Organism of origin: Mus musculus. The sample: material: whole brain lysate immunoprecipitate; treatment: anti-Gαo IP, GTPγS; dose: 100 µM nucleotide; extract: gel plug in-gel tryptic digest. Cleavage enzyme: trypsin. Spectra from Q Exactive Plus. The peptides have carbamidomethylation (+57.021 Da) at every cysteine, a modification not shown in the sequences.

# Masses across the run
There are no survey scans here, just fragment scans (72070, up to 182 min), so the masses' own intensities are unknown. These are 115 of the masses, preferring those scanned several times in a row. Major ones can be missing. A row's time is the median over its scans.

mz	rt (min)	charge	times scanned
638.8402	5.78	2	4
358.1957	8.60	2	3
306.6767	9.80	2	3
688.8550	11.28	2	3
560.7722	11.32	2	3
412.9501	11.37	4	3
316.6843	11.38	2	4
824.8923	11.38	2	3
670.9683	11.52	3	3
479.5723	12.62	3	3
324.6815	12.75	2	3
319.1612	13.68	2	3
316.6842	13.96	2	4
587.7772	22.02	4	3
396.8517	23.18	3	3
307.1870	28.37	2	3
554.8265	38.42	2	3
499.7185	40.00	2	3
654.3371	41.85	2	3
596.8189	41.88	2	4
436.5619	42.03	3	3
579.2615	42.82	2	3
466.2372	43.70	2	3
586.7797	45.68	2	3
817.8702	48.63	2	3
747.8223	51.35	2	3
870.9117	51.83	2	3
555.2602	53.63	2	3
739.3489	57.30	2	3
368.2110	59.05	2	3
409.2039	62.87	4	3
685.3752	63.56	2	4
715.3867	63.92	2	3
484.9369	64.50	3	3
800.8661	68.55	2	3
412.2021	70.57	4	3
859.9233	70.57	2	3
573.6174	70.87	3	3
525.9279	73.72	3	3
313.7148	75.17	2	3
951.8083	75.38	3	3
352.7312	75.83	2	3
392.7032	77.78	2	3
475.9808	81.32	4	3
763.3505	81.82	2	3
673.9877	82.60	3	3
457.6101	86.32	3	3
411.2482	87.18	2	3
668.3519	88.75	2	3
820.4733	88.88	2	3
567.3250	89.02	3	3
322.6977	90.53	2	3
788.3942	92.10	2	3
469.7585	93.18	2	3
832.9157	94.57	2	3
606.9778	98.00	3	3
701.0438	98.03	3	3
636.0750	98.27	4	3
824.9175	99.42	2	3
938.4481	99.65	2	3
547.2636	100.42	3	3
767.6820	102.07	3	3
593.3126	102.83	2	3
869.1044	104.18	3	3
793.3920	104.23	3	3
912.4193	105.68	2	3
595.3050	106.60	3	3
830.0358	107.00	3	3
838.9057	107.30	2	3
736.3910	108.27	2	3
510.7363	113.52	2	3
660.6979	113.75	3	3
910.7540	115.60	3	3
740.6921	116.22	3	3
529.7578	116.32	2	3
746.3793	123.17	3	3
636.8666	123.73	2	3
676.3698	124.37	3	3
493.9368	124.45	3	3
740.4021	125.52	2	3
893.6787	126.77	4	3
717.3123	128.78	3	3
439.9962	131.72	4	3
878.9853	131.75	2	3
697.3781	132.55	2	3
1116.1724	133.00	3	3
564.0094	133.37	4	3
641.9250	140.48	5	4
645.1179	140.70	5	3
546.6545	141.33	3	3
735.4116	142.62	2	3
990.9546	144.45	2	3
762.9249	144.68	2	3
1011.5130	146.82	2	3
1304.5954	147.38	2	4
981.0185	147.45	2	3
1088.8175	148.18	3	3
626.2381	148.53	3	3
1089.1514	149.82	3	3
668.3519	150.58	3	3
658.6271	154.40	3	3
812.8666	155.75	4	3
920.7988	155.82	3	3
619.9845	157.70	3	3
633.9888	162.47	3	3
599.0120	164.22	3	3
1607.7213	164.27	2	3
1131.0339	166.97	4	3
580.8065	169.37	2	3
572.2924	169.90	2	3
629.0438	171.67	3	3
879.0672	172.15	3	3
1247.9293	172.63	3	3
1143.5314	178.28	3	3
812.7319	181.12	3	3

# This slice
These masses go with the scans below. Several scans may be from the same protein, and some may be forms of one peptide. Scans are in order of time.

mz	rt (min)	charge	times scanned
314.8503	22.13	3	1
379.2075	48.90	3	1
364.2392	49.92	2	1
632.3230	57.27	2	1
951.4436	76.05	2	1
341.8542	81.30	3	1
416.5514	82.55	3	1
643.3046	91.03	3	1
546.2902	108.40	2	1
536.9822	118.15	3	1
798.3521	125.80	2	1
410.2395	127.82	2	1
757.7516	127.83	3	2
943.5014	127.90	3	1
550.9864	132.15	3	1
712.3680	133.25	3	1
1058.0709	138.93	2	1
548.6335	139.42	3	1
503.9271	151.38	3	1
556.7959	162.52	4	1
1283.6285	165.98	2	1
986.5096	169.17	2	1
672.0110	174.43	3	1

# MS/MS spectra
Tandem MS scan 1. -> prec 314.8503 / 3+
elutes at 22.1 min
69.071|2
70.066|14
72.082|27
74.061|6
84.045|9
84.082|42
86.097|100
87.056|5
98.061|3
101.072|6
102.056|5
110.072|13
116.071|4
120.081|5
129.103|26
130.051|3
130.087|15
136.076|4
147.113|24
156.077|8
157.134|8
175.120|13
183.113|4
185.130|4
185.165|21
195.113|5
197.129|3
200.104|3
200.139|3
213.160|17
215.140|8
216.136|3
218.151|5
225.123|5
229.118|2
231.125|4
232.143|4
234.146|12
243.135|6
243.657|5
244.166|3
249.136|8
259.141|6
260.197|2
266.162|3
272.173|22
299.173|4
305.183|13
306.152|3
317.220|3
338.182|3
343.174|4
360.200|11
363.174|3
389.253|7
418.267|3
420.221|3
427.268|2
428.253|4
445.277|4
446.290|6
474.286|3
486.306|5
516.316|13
Shortlist:
1) KSGNKPPSK, probability 30%
Peak assignments:
84.082	imm. K-NH3
129.103	y1-H2O
147.113	y1
130.087	y1-NH3
70.066	imm. P
234.146	y2
74.061	y1^2+
87.056	imm. N
428.253	y4
216.136	b2

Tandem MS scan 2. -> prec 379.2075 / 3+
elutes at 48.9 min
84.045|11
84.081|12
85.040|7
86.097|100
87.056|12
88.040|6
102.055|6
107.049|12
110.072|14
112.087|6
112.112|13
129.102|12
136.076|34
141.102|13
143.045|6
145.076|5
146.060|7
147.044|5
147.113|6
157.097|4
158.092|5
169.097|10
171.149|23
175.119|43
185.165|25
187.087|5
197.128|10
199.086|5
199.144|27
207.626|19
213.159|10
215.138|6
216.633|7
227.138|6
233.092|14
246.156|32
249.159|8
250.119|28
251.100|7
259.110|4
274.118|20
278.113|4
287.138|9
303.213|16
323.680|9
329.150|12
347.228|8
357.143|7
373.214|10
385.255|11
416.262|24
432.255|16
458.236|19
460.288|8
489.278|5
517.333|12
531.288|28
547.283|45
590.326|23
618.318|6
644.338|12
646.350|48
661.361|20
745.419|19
Shortlist:
1) NYIVVDEKR, probability 99%
Peak assignments:
86.097	imm. L/I
646.350	y5
547.283	y4
175.119	y1
136.076	imm. Y
250.119	a2
199.144	internal VV
185.165	internal IV-CO
171.149	internal VV-CO
207.626	y3-H2O^2+
745.419	y6
303.213	y2
432.255	y3
84.081	imm. K-NH3
87.056	a1
84.045	imm. E-H2O
213.159	internal IV
373.214	y6^2+
323.680	y5^2+
216.633	y3^2+
102.055	imm. E
88.040	imm. D
112.087	imm. R-NH3
158.092	y1-NH3
278.113	b2

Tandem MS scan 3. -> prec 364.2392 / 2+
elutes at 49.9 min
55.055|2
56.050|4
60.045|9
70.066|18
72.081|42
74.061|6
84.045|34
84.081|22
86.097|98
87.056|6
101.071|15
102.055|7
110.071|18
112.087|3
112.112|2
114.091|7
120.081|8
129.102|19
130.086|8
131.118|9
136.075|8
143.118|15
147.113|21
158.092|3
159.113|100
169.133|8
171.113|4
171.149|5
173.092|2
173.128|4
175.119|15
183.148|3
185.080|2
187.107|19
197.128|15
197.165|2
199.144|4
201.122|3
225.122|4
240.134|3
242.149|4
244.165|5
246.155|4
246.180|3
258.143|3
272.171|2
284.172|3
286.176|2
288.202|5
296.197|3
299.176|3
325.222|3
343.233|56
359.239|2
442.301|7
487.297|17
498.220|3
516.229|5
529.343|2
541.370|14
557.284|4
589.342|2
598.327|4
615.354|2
Shortlist:
1) SVVVPVK, probability 98%
Peak assignments:
159.113	a2
343.233	y3
72.081	imm. V
84.081	imm. K-NH3
147.113	y1
129.102	y1-H2O
187.107	b2
70.066	imm. P
197.128	internal VP
541.370	y5
60.045	a1
169.133	internal VP-CO
130.086	y1-NH3
442.301	y4
171.149	internal VV-CO
199.144	internal VV
246.180	y2
296.197	internal VVP
325.222	y3-H2O
286.176	b3

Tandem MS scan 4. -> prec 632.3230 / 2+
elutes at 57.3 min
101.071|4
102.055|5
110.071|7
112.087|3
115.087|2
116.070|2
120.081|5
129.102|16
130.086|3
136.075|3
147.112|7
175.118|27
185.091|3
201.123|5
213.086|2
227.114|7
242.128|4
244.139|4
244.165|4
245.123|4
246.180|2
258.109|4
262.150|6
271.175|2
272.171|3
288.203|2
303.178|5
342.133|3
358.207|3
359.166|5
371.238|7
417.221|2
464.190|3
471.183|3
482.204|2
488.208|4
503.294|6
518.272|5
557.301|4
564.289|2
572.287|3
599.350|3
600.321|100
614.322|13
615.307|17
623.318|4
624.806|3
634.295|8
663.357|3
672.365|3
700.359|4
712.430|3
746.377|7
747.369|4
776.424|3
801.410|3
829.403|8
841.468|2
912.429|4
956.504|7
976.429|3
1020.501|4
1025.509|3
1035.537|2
Shortlist:
1) SRDEIVEM[+15.9949]IR, probability 99%
Peak assignments:
600.321	precursor-CH4SO^2+
175.118	y1
829.403	b7
227.114	b2-NH3
371.238	y3-CH4SO
956.504	y8-CH4SO
359.166	b3
102.055	imm. E
244.139	b2
488.208	b4
700.359	b6
623.318	precursor-H2O^2+
1020.501	y8
471.183	b4-NH3
801.410	a7
663.357	y5
112.087	imm. R-NH3
712.430	y6-CH4SO
776.424	y6
672.365	a6
976.429	b8
599.350	y5-CH4SO
288.203	y2
271.175	y2-NH3
564.289	y4

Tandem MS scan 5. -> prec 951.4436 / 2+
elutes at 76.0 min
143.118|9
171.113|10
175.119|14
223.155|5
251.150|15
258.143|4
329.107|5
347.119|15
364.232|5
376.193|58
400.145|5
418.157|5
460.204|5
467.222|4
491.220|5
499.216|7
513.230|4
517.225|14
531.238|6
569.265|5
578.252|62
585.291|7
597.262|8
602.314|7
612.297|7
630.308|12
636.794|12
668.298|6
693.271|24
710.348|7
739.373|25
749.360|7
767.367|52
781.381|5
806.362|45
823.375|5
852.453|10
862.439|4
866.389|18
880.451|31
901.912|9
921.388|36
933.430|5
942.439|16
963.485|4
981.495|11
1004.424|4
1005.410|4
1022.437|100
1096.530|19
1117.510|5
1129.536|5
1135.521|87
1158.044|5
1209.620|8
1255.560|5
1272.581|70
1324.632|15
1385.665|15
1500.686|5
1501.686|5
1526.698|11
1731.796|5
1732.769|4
Shortlist:
1) VASGSDLHLTDIDSDSNR, probability 99%
Peak assignments:
1022.437	y9
1135.521	y10
1272.581	y11
578.252	y5
376.193	y3
767.367	b8
806.362	y7
921.388	y8
880.451	b9
739.373	a8
1096.530	b11
866.389	y16^2+
942.439	precursor-H2O^2+
251.150	internal LH
347.119	internal SGSD
1324.632	b13
1385.665	y12
517.225	b6
175.119	y1
630.308	b7
636.794	y11^2+
981.495	b10
1526.698	b15
852.453	a9
171.113	b2
143.118	a2
901.912	y17^2+
1209.620	b12
612.297	b7-H2O
602.314	a7
499.216	b6-H2O
749.360	b8-H2O
491.220	y4
1117.510	y10-H2O
1501.686	y13 M+1
1500.686	y13
223.155	internal LH-CO
364.232	internal LHL
1255.560	y11-NH3
963.485	b10-H2O
1004.424	y9-H2O
258.143	b3
1005.410	y9-NH3
862.439	b9-H2O
467.222	internal HLTD

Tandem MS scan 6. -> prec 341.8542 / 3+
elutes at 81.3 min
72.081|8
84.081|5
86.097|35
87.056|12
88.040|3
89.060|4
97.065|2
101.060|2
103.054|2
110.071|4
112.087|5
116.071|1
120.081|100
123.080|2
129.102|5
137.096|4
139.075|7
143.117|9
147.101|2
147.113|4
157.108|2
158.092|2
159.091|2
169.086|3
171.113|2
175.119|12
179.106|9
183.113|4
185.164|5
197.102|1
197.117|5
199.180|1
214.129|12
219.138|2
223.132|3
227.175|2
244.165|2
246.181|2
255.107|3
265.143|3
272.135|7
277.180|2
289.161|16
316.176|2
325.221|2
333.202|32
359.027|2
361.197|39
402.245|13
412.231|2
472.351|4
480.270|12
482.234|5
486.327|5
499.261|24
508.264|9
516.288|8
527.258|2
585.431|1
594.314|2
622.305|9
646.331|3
Shortlist:
1) RGFFNLNR, probability 99%
Peak assignments:
120.081	imm. F
361.197	b3
86.097	imm. L/I
333.202	a3
499.261	y4-NH3
289.161	y2
402.245	y3
87.056	imm. N
175.119	y1
214.129	b2
480.270	a4
508.264	b4
622.305	b5
516.288	y4
272.135	y2-NH3
112.087	imm. R-NH3
646.331	y5-NH3
594.314	a5
157.108	y1-H2O
158.092	y1-NH3
197.102	b2-NH3

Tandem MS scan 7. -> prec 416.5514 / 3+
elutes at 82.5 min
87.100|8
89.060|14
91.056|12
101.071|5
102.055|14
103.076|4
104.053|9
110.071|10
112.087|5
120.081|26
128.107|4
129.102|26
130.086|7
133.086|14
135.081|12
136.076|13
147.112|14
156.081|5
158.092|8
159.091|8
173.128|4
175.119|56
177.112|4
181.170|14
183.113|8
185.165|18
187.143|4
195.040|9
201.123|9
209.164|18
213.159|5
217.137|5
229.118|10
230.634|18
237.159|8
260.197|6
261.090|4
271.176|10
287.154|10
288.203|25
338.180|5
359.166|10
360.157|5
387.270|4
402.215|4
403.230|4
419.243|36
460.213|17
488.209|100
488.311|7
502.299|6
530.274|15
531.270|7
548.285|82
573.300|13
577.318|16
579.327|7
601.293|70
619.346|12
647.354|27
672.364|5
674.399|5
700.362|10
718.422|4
Compared with scan 4, this peptide measures about 16.00 Da lighter. Shared peaks include scan 4's b3, b4, b6, y1 and y2. Shifted by that mass: that scan's y4 to 548.285, y5 to 647.354.
Shortlist:
1) SRDEIVEMIR, probability 99%
Peak assignments:
488.209	b4
548.285	y4
601.293	b5
175.119	y1
419.243	y3
647.354	y5
288.203	y2
185.165	internal IV-CO
460.213	a4
530.274	y4-H2O
102.055	imm. E
573.300	a5
359.166	b3
700.362	b6
229.118	internal VE
271.176	y2-NH3
201.123	internal VE-CO
104.053	imm. M
158.092	y1-NH3
360.157	internal VEM
672.364	a6
213.159	internal IV
112.087	imm. R-NH3
261.090	internal EM
402.215	y3-NH3

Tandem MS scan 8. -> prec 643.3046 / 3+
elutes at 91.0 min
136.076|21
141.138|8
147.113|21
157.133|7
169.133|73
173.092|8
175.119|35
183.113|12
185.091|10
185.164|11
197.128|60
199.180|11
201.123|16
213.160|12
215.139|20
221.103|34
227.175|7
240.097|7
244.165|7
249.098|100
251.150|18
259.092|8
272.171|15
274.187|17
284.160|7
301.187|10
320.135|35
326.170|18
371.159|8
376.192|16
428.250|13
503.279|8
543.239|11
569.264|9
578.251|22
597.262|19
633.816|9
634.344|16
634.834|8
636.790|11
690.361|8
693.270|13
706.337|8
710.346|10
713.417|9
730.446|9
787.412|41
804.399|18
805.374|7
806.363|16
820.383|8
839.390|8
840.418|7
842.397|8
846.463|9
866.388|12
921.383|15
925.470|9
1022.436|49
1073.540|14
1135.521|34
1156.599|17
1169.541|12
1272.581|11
Compared with scan 5, the neutral mass is about 26.02 Da heavier. Recurring here: that scan's y5, y7, y8, y9, y10, y11, y11^2+ and y16^2+. Shifted by that mass: scan 5's b2 to 197.128, b3 to 284.160, b6 to 543.239.
Shortlist:
1) [+26.0157]-VASGSDLHLTDIDSDSNR, probability 80%
Peak assignments:
169.133	a2
197.128	b2
1022.436	y9
175.119	y1
1135.521	y10
578.251	y5
376.192	y3
806.363	y7
921.383	y8
866.388	y16^2+
1272.581	y11
636.790	y11^2+
543.239	b6
710.346	b14-H2O^2+
284.160	b3

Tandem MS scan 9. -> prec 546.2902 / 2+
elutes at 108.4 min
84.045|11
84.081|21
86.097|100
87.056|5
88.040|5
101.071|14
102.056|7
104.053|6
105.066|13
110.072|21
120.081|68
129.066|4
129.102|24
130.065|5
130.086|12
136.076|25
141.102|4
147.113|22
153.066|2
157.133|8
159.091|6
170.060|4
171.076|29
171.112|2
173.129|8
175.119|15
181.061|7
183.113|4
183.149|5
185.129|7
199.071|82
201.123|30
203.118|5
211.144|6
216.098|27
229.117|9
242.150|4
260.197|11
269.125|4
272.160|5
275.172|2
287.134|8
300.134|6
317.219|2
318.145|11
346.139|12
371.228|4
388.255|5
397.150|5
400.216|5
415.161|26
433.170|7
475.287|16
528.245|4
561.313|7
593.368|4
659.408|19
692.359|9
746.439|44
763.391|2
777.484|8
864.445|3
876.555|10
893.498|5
Shortlist:
1) [+26.0157]-DGFSLASQLK, probability 85%
Peak assignments:
86.097	imm. L/I
199.071	b2
120.081	imm. F
746.439	y7
201.123	internal SL
171.076	a2
216.098	internal SQ
415.161	b4-H2O
129.102	y1-H2O
147.113	y1
84.081	imm. K-NH3
659.408	y6
475.287	y4
101.071	imm. Q
346.139	b3
130.086	y1-NH3
318.145	a3
84.045	imm. Q-NH3
260.197	y2
157.133	internal LA-CO
287.134	internal ASQ
173.129	internal SL-CO
185.129	internal LA
181.061	b2-H2O
433.170	b4
88.040	imm. D
272.160	internal SLA
388.255	y3
400.216	internal LASQ
528.245	b5-H2O
269.125	internal ASQ-H2O
371.228	y3-NH3
242.150	internal QL
183.113	internal SL-H2O

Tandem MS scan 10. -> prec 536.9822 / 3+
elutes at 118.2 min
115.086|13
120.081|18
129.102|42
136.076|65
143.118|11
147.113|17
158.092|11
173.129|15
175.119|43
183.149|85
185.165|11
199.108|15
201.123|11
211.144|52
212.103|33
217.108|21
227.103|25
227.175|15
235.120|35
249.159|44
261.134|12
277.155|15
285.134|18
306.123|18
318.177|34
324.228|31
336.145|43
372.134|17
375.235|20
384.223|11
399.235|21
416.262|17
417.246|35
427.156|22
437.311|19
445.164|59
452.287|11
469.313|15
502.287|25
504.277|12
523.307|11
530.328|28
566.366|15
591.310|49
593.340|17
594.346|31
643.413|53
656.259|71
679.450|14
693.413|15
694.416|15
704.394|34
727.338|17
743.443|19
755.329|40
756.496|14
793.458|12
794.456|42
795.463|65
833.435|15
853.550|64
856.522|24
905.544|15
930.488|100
Shortlist:
1) LKVQPIPELSELSR, probability 98%
Peak assignments:
930.488	y8
591.310	y5
175.119	y1
704.394	y6
324.228	b3-NH3
375.235	y3
833.435	y7
469.313	b4
566.366	b5
905.544	b8
679.450	b6
504.277	y4
158.092	y1-NH3
452.287	b4-NH3

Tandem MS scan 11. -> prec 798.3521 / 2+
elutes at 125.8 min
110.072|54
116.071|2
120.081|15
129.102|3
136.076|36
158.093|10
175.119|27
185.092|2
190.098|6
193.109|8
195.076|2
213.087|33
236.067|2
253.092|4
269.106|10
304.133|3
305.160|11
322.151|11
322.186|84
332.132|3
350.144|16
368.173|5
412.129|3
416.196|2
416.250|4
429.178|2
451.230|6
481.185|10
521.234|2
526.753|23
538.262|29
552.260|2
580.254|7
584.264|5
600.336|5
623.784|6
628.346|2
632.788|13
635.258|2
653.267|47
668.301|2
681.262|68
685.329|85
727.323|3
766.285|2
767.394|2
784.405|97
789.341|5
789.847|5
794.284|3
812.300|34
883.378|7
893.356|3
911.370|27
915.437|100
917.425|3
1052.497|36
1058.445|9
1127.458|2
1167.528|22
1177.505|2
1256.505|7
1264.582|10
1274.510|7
Shortlist:
1) [-17.0265]-QGYPDHMVFSEFR, probability 99%
Peak assignments:
915.437	y7
784.405	y6
685.329	y5
322.186	y2
681.262	b6
110.072	imm. H
653.267	a6
1052.497	y8
136.076	imm. Y
812.300	b7
213.087	internal PD
538.262	y4
911.370	b8
175.119	y1
526.753	y8^2+
1167.528	y9
350.144	internal PDH
120.081	imm. F
632.788	y10^2+
305.160	y2-NH3
481.185	internal PDHM
269.106	internal HM
158.093	y1-NH3
1264.582	y10
1058.445	b9
1274.510	b11
1256.505	b11-H2O
580.254	internal PDHMV
883.378	a8
623.784	y10-H2O^2+
451.230	y3
789.847	precursor-NH3^2+
789.341	precursor-H2O^2+
368.173	internal HMV
584.264	y9^2+
253.092	internal DH
304.133	a3
794.284	b7-H2O
727.323	internal PDHMVF
332.132	b6-H2O^2+
893.356	b8-H2O
1127.458	b10-H2O
521.234	y4-NH3
185.092	internal PD-CO
429.178	b4
668.301	y5-NH3

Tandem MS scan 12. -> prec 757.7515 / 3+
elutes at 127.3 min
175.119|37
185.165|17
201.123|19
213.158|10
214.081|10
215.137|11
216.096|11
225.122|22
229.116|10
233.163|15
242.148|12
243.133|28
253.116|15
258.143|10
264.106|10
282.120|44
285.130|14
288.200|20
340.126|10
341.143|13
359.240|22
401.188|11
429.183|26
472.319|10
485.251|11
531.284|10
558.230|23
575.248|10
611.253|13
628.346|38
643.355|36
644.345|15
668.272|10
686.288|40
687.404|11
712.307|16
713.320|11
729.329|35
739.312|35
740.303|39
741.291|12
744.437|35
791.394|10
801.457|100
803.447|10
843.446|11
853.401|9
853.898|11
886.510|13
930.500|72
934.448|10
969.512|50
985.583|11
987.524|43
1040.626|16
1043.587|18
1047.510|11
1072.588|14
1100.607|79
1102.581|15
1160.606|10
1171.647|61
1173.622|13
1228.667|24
Shortlist:
1) RAGSATVLSGSIAGLEGGSQLALR, probability 99%
Peak assignments:
801.457	y8
1100.607	b12
930.500	y9
1171.647	b13
969.512	b11-H2O
987.524	b11
175.119	y1
643.355	b7
744.437	y7
243.133	internal LE
1228.667	b14
225.122	internal LE-H2O
359.240	y3
288.200	y2
201.123	internal TV
1043.587	y10
216.096	internal SQ
215.137	internal LE-CO

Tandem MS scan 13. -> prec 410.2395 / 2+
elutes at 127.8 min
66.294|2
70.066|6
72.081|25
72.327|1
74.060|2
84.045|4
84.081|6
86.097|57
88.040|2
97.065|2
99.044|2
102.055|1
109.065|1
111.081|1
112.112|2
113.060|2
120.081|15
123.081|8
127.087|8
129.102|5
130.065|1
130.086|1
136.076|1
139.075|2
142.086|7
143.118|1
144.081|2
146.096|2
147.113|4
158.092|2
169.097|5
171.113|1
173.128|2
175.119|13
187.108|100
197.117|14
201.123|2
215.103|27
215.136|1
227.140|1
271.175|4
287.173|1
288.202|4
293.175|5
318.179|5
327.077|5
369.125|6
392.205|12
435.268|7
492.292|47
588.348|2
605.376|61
Shortlist:
1) DVLGFLR, probability 99%
Peak assignments:
187.108	a2
605.376	y5
86.097	imm. L/I
492.292	y4
215.103	b2
72.081	imm. V
120.081	imm. F
175.119	y1
435.268	y3
318.179	internal LGF
288.202	y2
271.175	y2-NH3
88.040	a1
158.092	y1-NH3
588.348	y5-NH3
171.113	internal LG
143.118	internal LG-CO

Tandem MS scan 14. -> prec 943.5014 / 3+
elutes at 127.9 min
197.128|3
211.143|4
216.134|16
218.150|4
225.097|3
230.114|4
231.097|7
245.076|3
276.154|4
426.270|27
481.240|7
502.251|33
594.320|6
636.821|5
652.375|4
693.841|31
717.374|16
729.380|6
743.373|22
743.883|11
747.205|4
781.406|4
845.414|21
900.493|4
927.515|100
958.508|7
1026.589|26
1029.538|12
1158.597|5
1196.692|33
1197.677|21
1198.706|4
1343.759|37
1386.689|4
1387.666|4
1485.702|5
Shortlist:
1) TELHLNHLAENNVFGIVPLSKPEEK, probability 99%
Peak assignments:
927.515	y8
1343.759	y12
1196.692	y11
502.251	y4
693.841	b12^2+
426.270	internal PLSK
1026.589	y9
743.373	b13^2+
845.414	b7
216.134	internal SK
717.374	y6
1029.538	b9
231.097	b2
958.508	b8
481.240	b4
594.320	b5
636.821	b11^2+
1158.597	b10
1386.689	b12
900.493	y16^2+
276.154	y2
211.143	internal PL
197.128	internal VP

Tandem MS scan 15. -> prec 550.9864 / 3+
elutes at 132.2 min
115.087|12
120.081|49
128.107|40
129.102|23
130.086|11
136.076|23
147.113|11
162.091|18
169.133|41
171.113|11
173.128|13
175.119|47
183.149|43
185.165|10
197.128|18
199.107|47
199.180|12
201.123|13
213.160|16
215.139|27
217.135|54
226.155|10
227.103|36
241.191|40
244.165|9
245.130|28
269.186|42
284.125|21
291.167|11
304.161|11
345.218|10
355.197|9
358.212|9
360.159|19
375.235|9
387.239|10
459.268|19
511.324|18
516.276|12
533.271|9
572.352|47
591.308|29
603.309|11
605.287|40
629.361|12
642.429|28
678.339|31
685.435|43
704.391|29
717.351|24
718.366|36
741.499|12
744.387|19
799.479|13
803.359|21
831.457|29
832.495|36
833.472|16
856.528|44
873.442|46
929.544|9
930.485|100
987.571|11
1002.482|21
Shortlist:
1) [+42.0106]-LKVQPIPELSELSR, probability 35%
Peak assignments:
930.485	y8
175.119	y1
128.107	a1
591.308	y5
704.391	y6
511.324	b4
929.544	b8-H2O
358.212	y3-NH3
375.235	y3

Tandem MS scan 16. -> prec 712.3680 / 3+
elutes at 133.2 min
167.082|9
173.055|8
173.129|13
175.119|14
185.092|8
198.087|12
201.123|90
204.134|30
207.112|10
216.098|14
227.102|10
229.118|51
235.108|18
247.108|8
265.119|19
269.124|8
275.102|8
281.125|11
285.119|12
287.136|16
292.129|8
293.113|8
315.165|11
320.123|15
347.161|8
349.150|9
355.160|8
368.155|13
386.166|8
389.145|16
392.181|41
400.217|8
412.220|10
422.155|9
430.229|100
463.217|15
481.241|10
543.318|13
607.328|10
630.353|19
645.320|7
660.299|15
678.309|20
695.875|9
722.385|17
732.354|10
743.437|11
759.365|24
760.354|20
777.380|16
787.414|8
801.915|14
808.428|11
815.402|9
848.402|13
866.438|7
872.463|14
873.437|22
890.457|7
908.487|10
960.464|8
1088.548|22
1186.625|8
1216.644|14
Shortlist:
1) DGFSLASQLKSEELSLPEGK, probability 99%
Peak assignments:
430.229	y4
204.134	y2
1088.548	y10
678.309	b7
630.353	y6
389.145	b4-H2O
287.136	internal ASQ
660.299	b7-H2O
320.123	b3
872.463	y8
1216.644	y11
543.318	y5
315.165	y3-H2O
808.428	y15^2+
743.437	y7
908.487	y17^2+
412.220	y4-H2O
269.124	internal ASQ-H2O
292.129	a3
173.055	b2
400.217	internal LASQ

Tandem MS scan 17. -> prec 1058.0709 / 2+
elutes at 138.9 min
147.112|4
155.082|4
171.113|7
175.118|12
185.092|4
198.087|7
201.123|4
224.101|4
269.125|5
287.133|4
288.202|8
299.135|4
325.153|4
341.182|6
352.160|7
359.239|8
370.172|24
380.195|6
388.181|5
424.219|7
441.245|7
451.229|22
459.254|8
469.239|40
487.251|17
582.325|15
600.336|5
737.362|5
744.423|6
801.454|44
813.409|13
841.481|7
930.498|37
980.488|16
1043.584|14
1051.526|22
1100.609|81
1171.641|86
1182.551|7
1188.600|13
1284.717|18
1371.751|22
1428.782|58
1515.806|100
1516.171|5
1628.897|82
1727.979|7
Compared with scan 12, this peptide measures about 156.11 Da lighter. Shared peaks include that scan's y1, y2, y3, y7, y8, y9 and y10. Moved by the same mass: that scan's b7 to 487.251 (b6 here).
Shortlist:
1) AGSATVLSGSIAGLEGGSQLALR, probability 99%
Peak assignments:
1515.806	y16
1171.641	y12
1628.897	y17
1100.609	y11
1428.782	y15
801.454	y8
469.239	b6-H2O
930.498	y9
370.172	b5-H2O
1371.751	y14
1284.717	y13
487.251	b6
582.325	b7-H2O
1043.584	y10
813.409	b10-H2O
175.118	y1
288.202	y2
359.239	y3
459.254	a6
198.087	b3-H2O
1727.979	y18
171.113	internal GL
744.423	y7
269.125	b4-H2O
600.336	b7
388.181	b5
201.123	internal TV
287.133	b4

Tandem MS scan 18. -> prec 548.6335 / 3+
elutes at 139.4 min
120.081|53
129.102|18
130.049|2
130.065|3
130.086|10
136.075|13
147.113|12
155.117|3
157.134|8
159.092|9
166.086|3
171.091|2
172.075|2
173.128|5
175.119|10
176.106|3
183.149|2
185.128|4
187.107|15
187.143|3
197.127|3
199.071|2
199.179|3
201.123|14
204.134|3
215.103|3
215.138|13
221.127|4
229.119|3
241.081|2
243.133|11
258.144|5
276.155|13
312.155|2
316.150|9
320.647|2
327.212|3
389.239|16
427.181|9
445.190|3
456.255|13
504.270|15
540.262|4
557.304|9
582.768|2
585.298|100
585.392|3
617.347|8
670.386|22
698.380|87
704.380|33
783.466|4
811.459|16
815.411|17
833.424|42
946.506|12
Shortlist:
1) RAVEELLESLDLEK, probability 99%
Peak assignments:
585.298	b5
698.380	b6
833.424	y7
704.380	y6
670.386	a6
129.102	y1-H2O
815.411	y7-H2O
389.239	y3
811.459	b7
504.270	y4
201.123	internal SL
456.255	b4
276.155	y2
215.138	internal EL-CO
946.506	y8
147.113	y1
243.133	internal EL
130.086	y1-NH3
557.304	a5
316.150	internal SLD
617.347	y5
258.144	y2-H2O
173.128	internal SL-CO
783.466	a7
229.119	internal VE
445.190	internal ESLD
327.212	b3

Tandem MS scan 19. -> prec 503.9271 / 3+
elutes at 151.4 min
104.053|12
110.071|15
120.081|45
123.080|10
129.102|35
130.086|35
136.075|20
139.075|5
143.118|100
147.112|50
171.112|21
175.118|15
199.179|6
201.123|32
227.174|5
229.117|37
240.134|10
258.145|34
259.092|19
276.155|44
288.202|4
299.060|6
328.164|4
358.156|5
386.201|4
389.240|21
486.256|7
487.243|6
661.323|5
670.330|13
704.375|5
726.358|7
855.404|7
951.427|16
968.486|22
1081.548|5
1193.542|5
Against scan 18, the neutral mass is about 134.12 Da lighter. Recurring here: scan 18's y1, y2 and y3.
Shortlist:
1) AVEELLESLDLEK plus a sodium ion in place of a proton (+21.982 Da), site not determined, probability 90%
Peak assignments:
143.118	a2
147.112	y1
276.155	y2
229.117	internal VE
130.086	y1-NH3
129.102	y1-H2O
258.145	y2-H2O
201.123	internal SL
968.486	y8
389.240	y3
171.112	b2
259.092	internal EE
670.330	y11^2+
855.404	y7
726.358	y6
199.179	internal LL-CO
227.174	internal LL
661.323	y11-H2O^2+

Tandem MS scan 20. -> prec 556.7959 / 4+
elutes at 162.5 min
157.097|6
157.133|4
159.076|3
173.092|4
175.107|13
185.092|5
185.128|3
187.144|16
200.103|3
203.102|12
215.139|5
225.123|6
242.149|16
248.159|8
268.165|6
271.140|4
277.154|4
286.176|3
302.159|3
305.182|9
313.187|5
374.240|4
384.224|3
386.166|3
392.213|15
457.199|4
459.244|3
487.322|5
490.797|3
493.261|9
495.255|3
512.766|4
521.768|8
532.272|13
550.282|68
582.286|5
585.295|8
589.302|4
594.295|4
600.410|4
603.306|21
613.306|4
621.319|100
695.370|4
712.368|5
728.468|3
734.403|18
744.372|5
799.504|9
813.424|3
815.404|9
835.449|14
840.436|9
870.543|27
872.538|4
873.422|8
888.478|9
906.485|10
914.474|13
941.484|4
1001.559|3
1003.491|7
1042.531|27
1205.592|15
Shortlist:
1) TTSFQHLVQYLATIAGTSGTK, probability 99%
Peak assignments:
621.319	y7
550.282	y6
1042.531	b9
603.306	b10^2+
734.403	y8
242.149	internal IAG
187.144	internal TI-CO
392.213	y4
1205.592	b10
835.449	y9
914.474	b8
175.107	a2
532.272	y6-H2O
203.102	b2
906.485	y10
493.261	y5
815.404	b7
888.478	y10-H2O
305.182	y3
521.768	b9^2+
248.159	y2
268.165	internal LAT-H2O
215.139	internal TI
185.092	b2-H2O
512.766	b9-H2O^2+
277.154	internal YL
594.295	b10-H2O^2+
157.133	internal LA-CO
173.092	internal AT
185.128	internal LA
159.076	internal GT
286.176	internal LAT
1001.559	y11-H2O
302.159	y7-H2O^2+

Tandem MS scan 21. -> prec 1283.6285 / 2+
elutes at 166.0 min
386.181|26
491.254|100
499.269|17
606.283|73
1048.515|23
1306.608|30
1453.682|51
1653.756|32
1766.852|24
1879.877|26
Shortlist:
1) WQALSTLLEAFGNSPTIMN[+0.9840]GSATR, probability 90%
Peak assignments:
491.254	y5
606.283	y6
1453.682	y14
1653.756	y16
1306.608	y13
386.181	b3
1766.852	y17
1048.515	y10
499.269	b4

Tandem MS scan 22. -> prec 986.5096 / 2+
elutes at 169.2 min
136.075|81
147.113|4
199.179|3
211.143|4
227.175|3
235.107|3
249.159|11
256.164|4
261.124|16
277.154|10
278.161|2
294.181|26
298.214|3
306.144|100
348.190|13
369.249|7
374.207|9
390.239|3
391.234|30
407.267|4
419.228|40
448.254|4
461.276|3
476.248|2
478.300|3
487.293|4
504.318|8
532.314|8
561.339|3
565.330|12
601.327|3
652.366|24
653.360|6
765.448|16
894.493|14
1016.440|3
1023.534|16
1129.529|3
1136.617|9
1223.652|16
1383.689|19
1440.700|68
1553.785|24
Shortlist:
1) AAYLLGCSLEELSSAIFK, probability 99%
Peak assignments:
306.144	b3
136.075	imm. Y
1440.700	y13
419.228	b4
391.234	a4
294.181	y2
1553.785	y14
652.366	y6
1383.689	y12
1023.534	y9
765.448	y7
1223.652	y11
894.493	y8
348.190	internal AYL
565.330	y5
277.154	y2-NH3
1136.617	y10
532.314	b5
504.318	a5
147.113	y1
407.267	y3
478.300	y4
227.175	internal LL
461.276	y4-NH3
390.239	y3-NH3
235.107	internal AY
199.179	internal LL-CO

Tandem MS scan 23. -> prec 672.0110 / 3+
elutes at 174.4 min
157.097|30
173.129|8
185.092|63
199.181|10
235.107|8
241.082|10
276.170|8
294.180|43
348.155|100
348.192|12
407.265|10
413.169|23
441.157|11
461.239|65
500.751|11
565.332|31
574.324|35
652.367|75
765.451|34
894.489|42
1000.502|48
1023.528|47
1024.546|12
Compared with scan 22, this peptide measures about 42.01 Da heavier. Recurring here: that scan's y2, y3, y5, y6, y7, y8 and y9. Moved by the same mass: that scan's b3 to 348.155, b4 to 461.239, b5 to 574.324.
Shortlist:
1) [+42.0106]-AAYLLGCSLEELSSAIFK, probability 90%
Peak assignments:
348.155	b3
652.367	y6
461.239	b4
185.092	b2
1023.528	y9
294.180	y2
894.489	y8
574.324	b5
765.451	y7
565.332	y5
157.097	a2
348.192	internal AYL
407.265	y3
235.107	internal AY
276.170	y2-H2O

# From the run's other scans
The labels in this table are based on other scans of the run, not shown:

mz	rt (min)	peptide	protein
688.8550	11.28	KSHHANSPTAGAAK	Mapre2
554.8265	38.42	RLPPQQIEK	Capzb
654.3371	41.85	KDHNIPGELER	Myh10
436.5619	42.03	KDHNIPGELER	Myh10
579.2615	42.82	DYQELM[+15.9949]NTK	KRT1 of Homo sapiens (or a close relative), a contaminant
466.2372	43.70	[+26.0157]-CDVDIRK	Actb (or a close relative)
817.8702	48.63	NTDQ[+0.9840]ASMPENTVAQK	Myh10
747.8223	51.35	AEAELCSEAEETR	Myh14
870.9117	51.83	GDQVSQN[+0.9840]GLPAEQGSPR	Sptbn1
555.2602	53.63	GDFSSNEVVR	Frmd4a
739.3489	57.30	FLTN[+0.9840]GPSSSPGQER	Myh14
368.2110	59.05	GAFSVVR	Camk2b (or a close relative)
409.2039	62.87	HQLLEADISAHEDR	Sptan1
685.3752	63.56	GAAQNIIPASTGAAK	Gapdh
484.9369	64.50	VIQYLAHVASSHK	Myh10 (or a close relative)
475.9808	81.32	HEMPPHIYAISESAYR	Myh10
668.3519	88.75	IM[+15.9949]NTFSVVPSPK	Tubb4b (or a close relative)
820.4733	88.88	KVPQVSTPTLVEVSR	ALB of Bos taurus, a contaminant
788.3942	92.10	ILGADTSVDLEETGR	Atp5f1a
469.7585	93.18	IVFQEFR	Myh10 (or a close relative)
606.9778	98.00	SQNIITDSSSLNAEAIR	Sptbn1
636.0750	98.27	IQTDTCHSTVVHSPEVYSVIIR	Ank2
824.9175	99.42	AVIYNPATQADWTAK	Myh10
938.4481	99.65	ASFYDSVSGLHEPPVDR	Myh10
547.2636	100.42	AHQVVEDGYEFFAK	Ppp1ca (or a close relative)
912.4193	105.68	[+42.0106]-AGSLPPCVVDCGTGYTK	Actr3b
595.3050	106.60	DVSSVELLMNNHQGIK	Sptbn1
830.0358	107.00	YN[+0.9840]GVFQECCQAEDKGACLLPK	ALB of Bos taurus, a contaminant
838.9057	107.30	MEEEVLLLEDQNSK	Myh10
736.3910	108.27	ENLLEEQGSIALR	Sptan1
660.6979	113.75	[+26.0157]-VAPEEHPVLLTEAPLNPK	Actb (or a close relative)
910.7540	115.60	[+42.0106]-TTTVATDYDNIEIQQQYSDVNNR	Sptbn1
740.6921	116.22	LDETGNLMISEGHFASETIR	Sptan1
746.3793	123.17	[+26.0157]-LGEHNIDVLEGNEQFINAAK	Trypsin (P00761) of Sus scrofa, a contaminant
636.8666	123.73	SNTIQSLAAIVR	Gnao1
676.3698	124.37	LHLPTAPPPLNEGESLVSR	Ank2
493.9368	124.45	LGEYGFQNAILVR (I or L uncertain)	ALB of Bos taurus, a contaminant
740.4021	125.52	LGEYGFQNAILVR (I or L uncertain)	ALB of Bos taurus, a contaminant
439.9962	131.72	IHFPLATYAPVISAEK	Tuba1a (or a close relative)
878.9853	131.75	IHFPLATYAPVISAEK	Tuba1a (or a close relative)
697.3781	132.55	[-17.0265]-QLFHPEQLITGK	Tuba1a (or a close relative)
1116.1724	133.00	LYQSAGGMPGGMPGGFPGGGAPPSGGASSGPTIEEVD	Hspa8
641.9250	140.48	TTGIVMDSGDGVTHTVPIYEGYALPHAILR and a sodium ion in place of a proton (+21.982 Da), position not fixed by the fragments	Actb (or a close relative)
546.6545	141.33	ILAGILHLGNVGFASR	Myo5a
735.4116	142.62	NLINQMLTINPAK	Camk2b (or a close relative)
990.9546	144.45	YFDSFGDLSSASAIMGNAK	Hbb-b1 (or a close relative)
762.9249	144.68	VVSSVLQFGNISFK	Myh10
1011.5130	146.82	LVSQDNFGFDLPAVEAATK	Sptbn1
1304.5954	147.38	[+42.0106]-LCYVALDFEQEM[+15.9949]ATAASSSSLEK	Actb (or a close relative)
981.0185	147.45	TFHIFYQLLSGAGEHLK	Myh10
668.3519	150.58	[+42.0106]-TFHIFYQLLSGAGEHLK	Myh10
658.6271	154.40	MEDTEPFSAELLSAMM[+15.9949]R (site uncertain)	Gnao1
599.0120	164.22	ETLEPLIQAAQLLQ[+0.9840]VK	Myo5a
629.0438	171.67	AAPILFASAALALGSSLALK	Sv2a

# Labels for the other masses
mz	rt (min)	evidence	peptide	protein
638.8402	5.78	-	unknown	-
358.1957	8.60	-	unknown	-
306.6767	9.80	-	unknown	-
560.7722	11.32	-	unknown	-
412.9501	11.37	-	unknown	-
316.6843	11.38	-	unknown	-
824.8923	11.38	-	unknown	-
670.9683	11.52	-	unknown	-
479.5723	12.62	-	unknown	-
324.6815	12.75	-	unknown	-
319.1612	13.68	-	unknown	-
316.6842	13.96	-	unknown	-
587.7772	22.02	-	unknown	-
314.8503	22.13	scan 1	KSGNKPPSK (only a guess)	Kcnc4, if the peptide is right
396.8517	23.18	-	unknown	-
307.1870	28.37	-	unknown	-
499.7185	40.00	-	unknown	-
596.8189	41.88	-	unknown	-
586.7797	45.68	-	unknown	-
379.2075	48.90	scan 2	NYIVVDEKR	Myo18a
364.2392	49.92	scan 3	SVVVPVK	Nbea
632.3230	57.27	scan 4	SRDEIVEM[+15.9949]IR	Myo18a
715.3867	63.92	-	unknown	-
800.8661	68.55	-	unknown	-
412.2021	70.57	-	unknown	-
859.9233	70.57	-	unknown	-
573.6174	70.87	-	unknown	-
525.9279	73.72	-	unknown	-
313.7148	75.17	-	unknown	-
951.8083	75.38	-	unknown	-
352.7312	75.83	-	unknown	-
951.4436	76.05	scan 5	VASGSDLHLTDIDSDSNR	Myo18a
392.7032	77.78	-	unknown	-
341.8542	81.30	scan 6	RGFFNLNR	Myo18a
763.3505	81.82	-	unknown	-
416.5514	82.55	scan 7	SRDEIVEMIR	Myo18a
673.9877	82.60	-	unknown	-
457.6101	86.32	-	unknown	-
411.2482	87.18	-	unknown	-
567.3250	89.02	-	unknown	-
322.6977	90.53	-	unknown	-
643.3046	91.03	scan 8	[+26.0157]-VASGSDLHLTDIDSDSNR (uncertain)	Myo18a, if the peptide is right
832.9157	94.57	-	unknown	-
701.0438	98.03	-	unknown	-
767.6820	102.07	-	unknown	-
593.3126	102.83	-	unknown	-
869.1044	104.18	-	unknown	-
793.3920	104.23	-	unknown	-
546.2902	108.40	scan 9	[+26.0157]-DGFSLASQLK	Myo18a
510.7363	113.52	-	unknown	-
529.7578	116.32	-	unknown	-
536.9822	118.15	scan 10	LKVQPIPELSELSR	Myo18a
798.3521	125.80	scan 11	[-17.0265]-QGYPDHMVFSEFR	Myo18a
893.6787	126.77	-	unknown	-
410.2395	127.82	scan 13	DVLGFLR	Kcnc4 (or a close relative)
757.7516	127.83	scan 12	RAGSATVLSGSIAGLEGGSQLALR	Myo18a
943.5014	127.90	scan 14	TELHLNHLAENNVFGIVPLSKPEEK	Myo18a
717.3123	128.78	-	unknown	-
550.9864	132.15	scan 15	[+42.0106]-LKVQPIPELSELSR (only a guess)	Myo18a, if the peptide is right
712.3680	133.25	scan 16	DGFSLASQLKSEELSLPEGK	Myo18a
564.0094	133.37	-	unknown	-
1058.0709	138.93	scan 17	AGSATVLSGSIAGLEGGSQLALR	Myo18a
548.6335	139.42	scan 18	RAVEELLESLDLEK	Myo18a
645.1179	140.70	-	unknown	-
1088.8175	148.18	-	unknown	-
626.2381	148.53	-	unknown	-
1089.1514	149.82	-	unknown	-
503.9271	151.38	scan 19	AVEELLESLDLEK, carrying a sodium ion in place of a proton (+21.982 Da) at an undetermined site	Myo18a
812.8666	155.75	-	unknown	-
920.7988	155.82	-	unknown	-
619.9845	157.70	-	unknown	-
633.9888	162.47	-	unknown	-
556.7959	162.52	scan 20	TTSFQHLVQYLATIAGTSGTK	Myo18a
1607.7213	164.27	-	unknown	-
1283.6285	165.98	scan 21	WQALSTLLEAFGNSPTIMN[+0.9840]GSATR	Myo18a
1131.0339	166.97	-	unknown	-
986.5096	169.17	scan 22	AAYLLGCSLEELSSAIFK	Myo18a
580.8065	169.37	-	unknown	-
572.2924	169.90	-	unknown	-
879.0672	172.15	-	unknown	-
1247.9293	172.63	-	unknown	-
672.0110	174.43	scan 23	[+42.0106]-AAYLLGCSLEELSSAIFK	Myo18a
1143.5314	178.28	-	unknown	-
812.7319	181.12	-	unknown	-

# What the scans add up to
- Scans 2, 4, 5, 6, 7, 9, 10, 11, 12, 14, 16, 17, 18, 19, 20, 21, 22 and 23: 16 peptides of Unconventional myosin-XVIIIa (Myo18a, Q9JMH9). These scans cover residues 43-50, 70-87, 288-297, 305-318, 358-377, 505-525, 532-555, 611-635, 698-715, 973-996, 1106-1118 and 1135-1156 of its 2050 residues. Scans 8 and 15 may belong here too.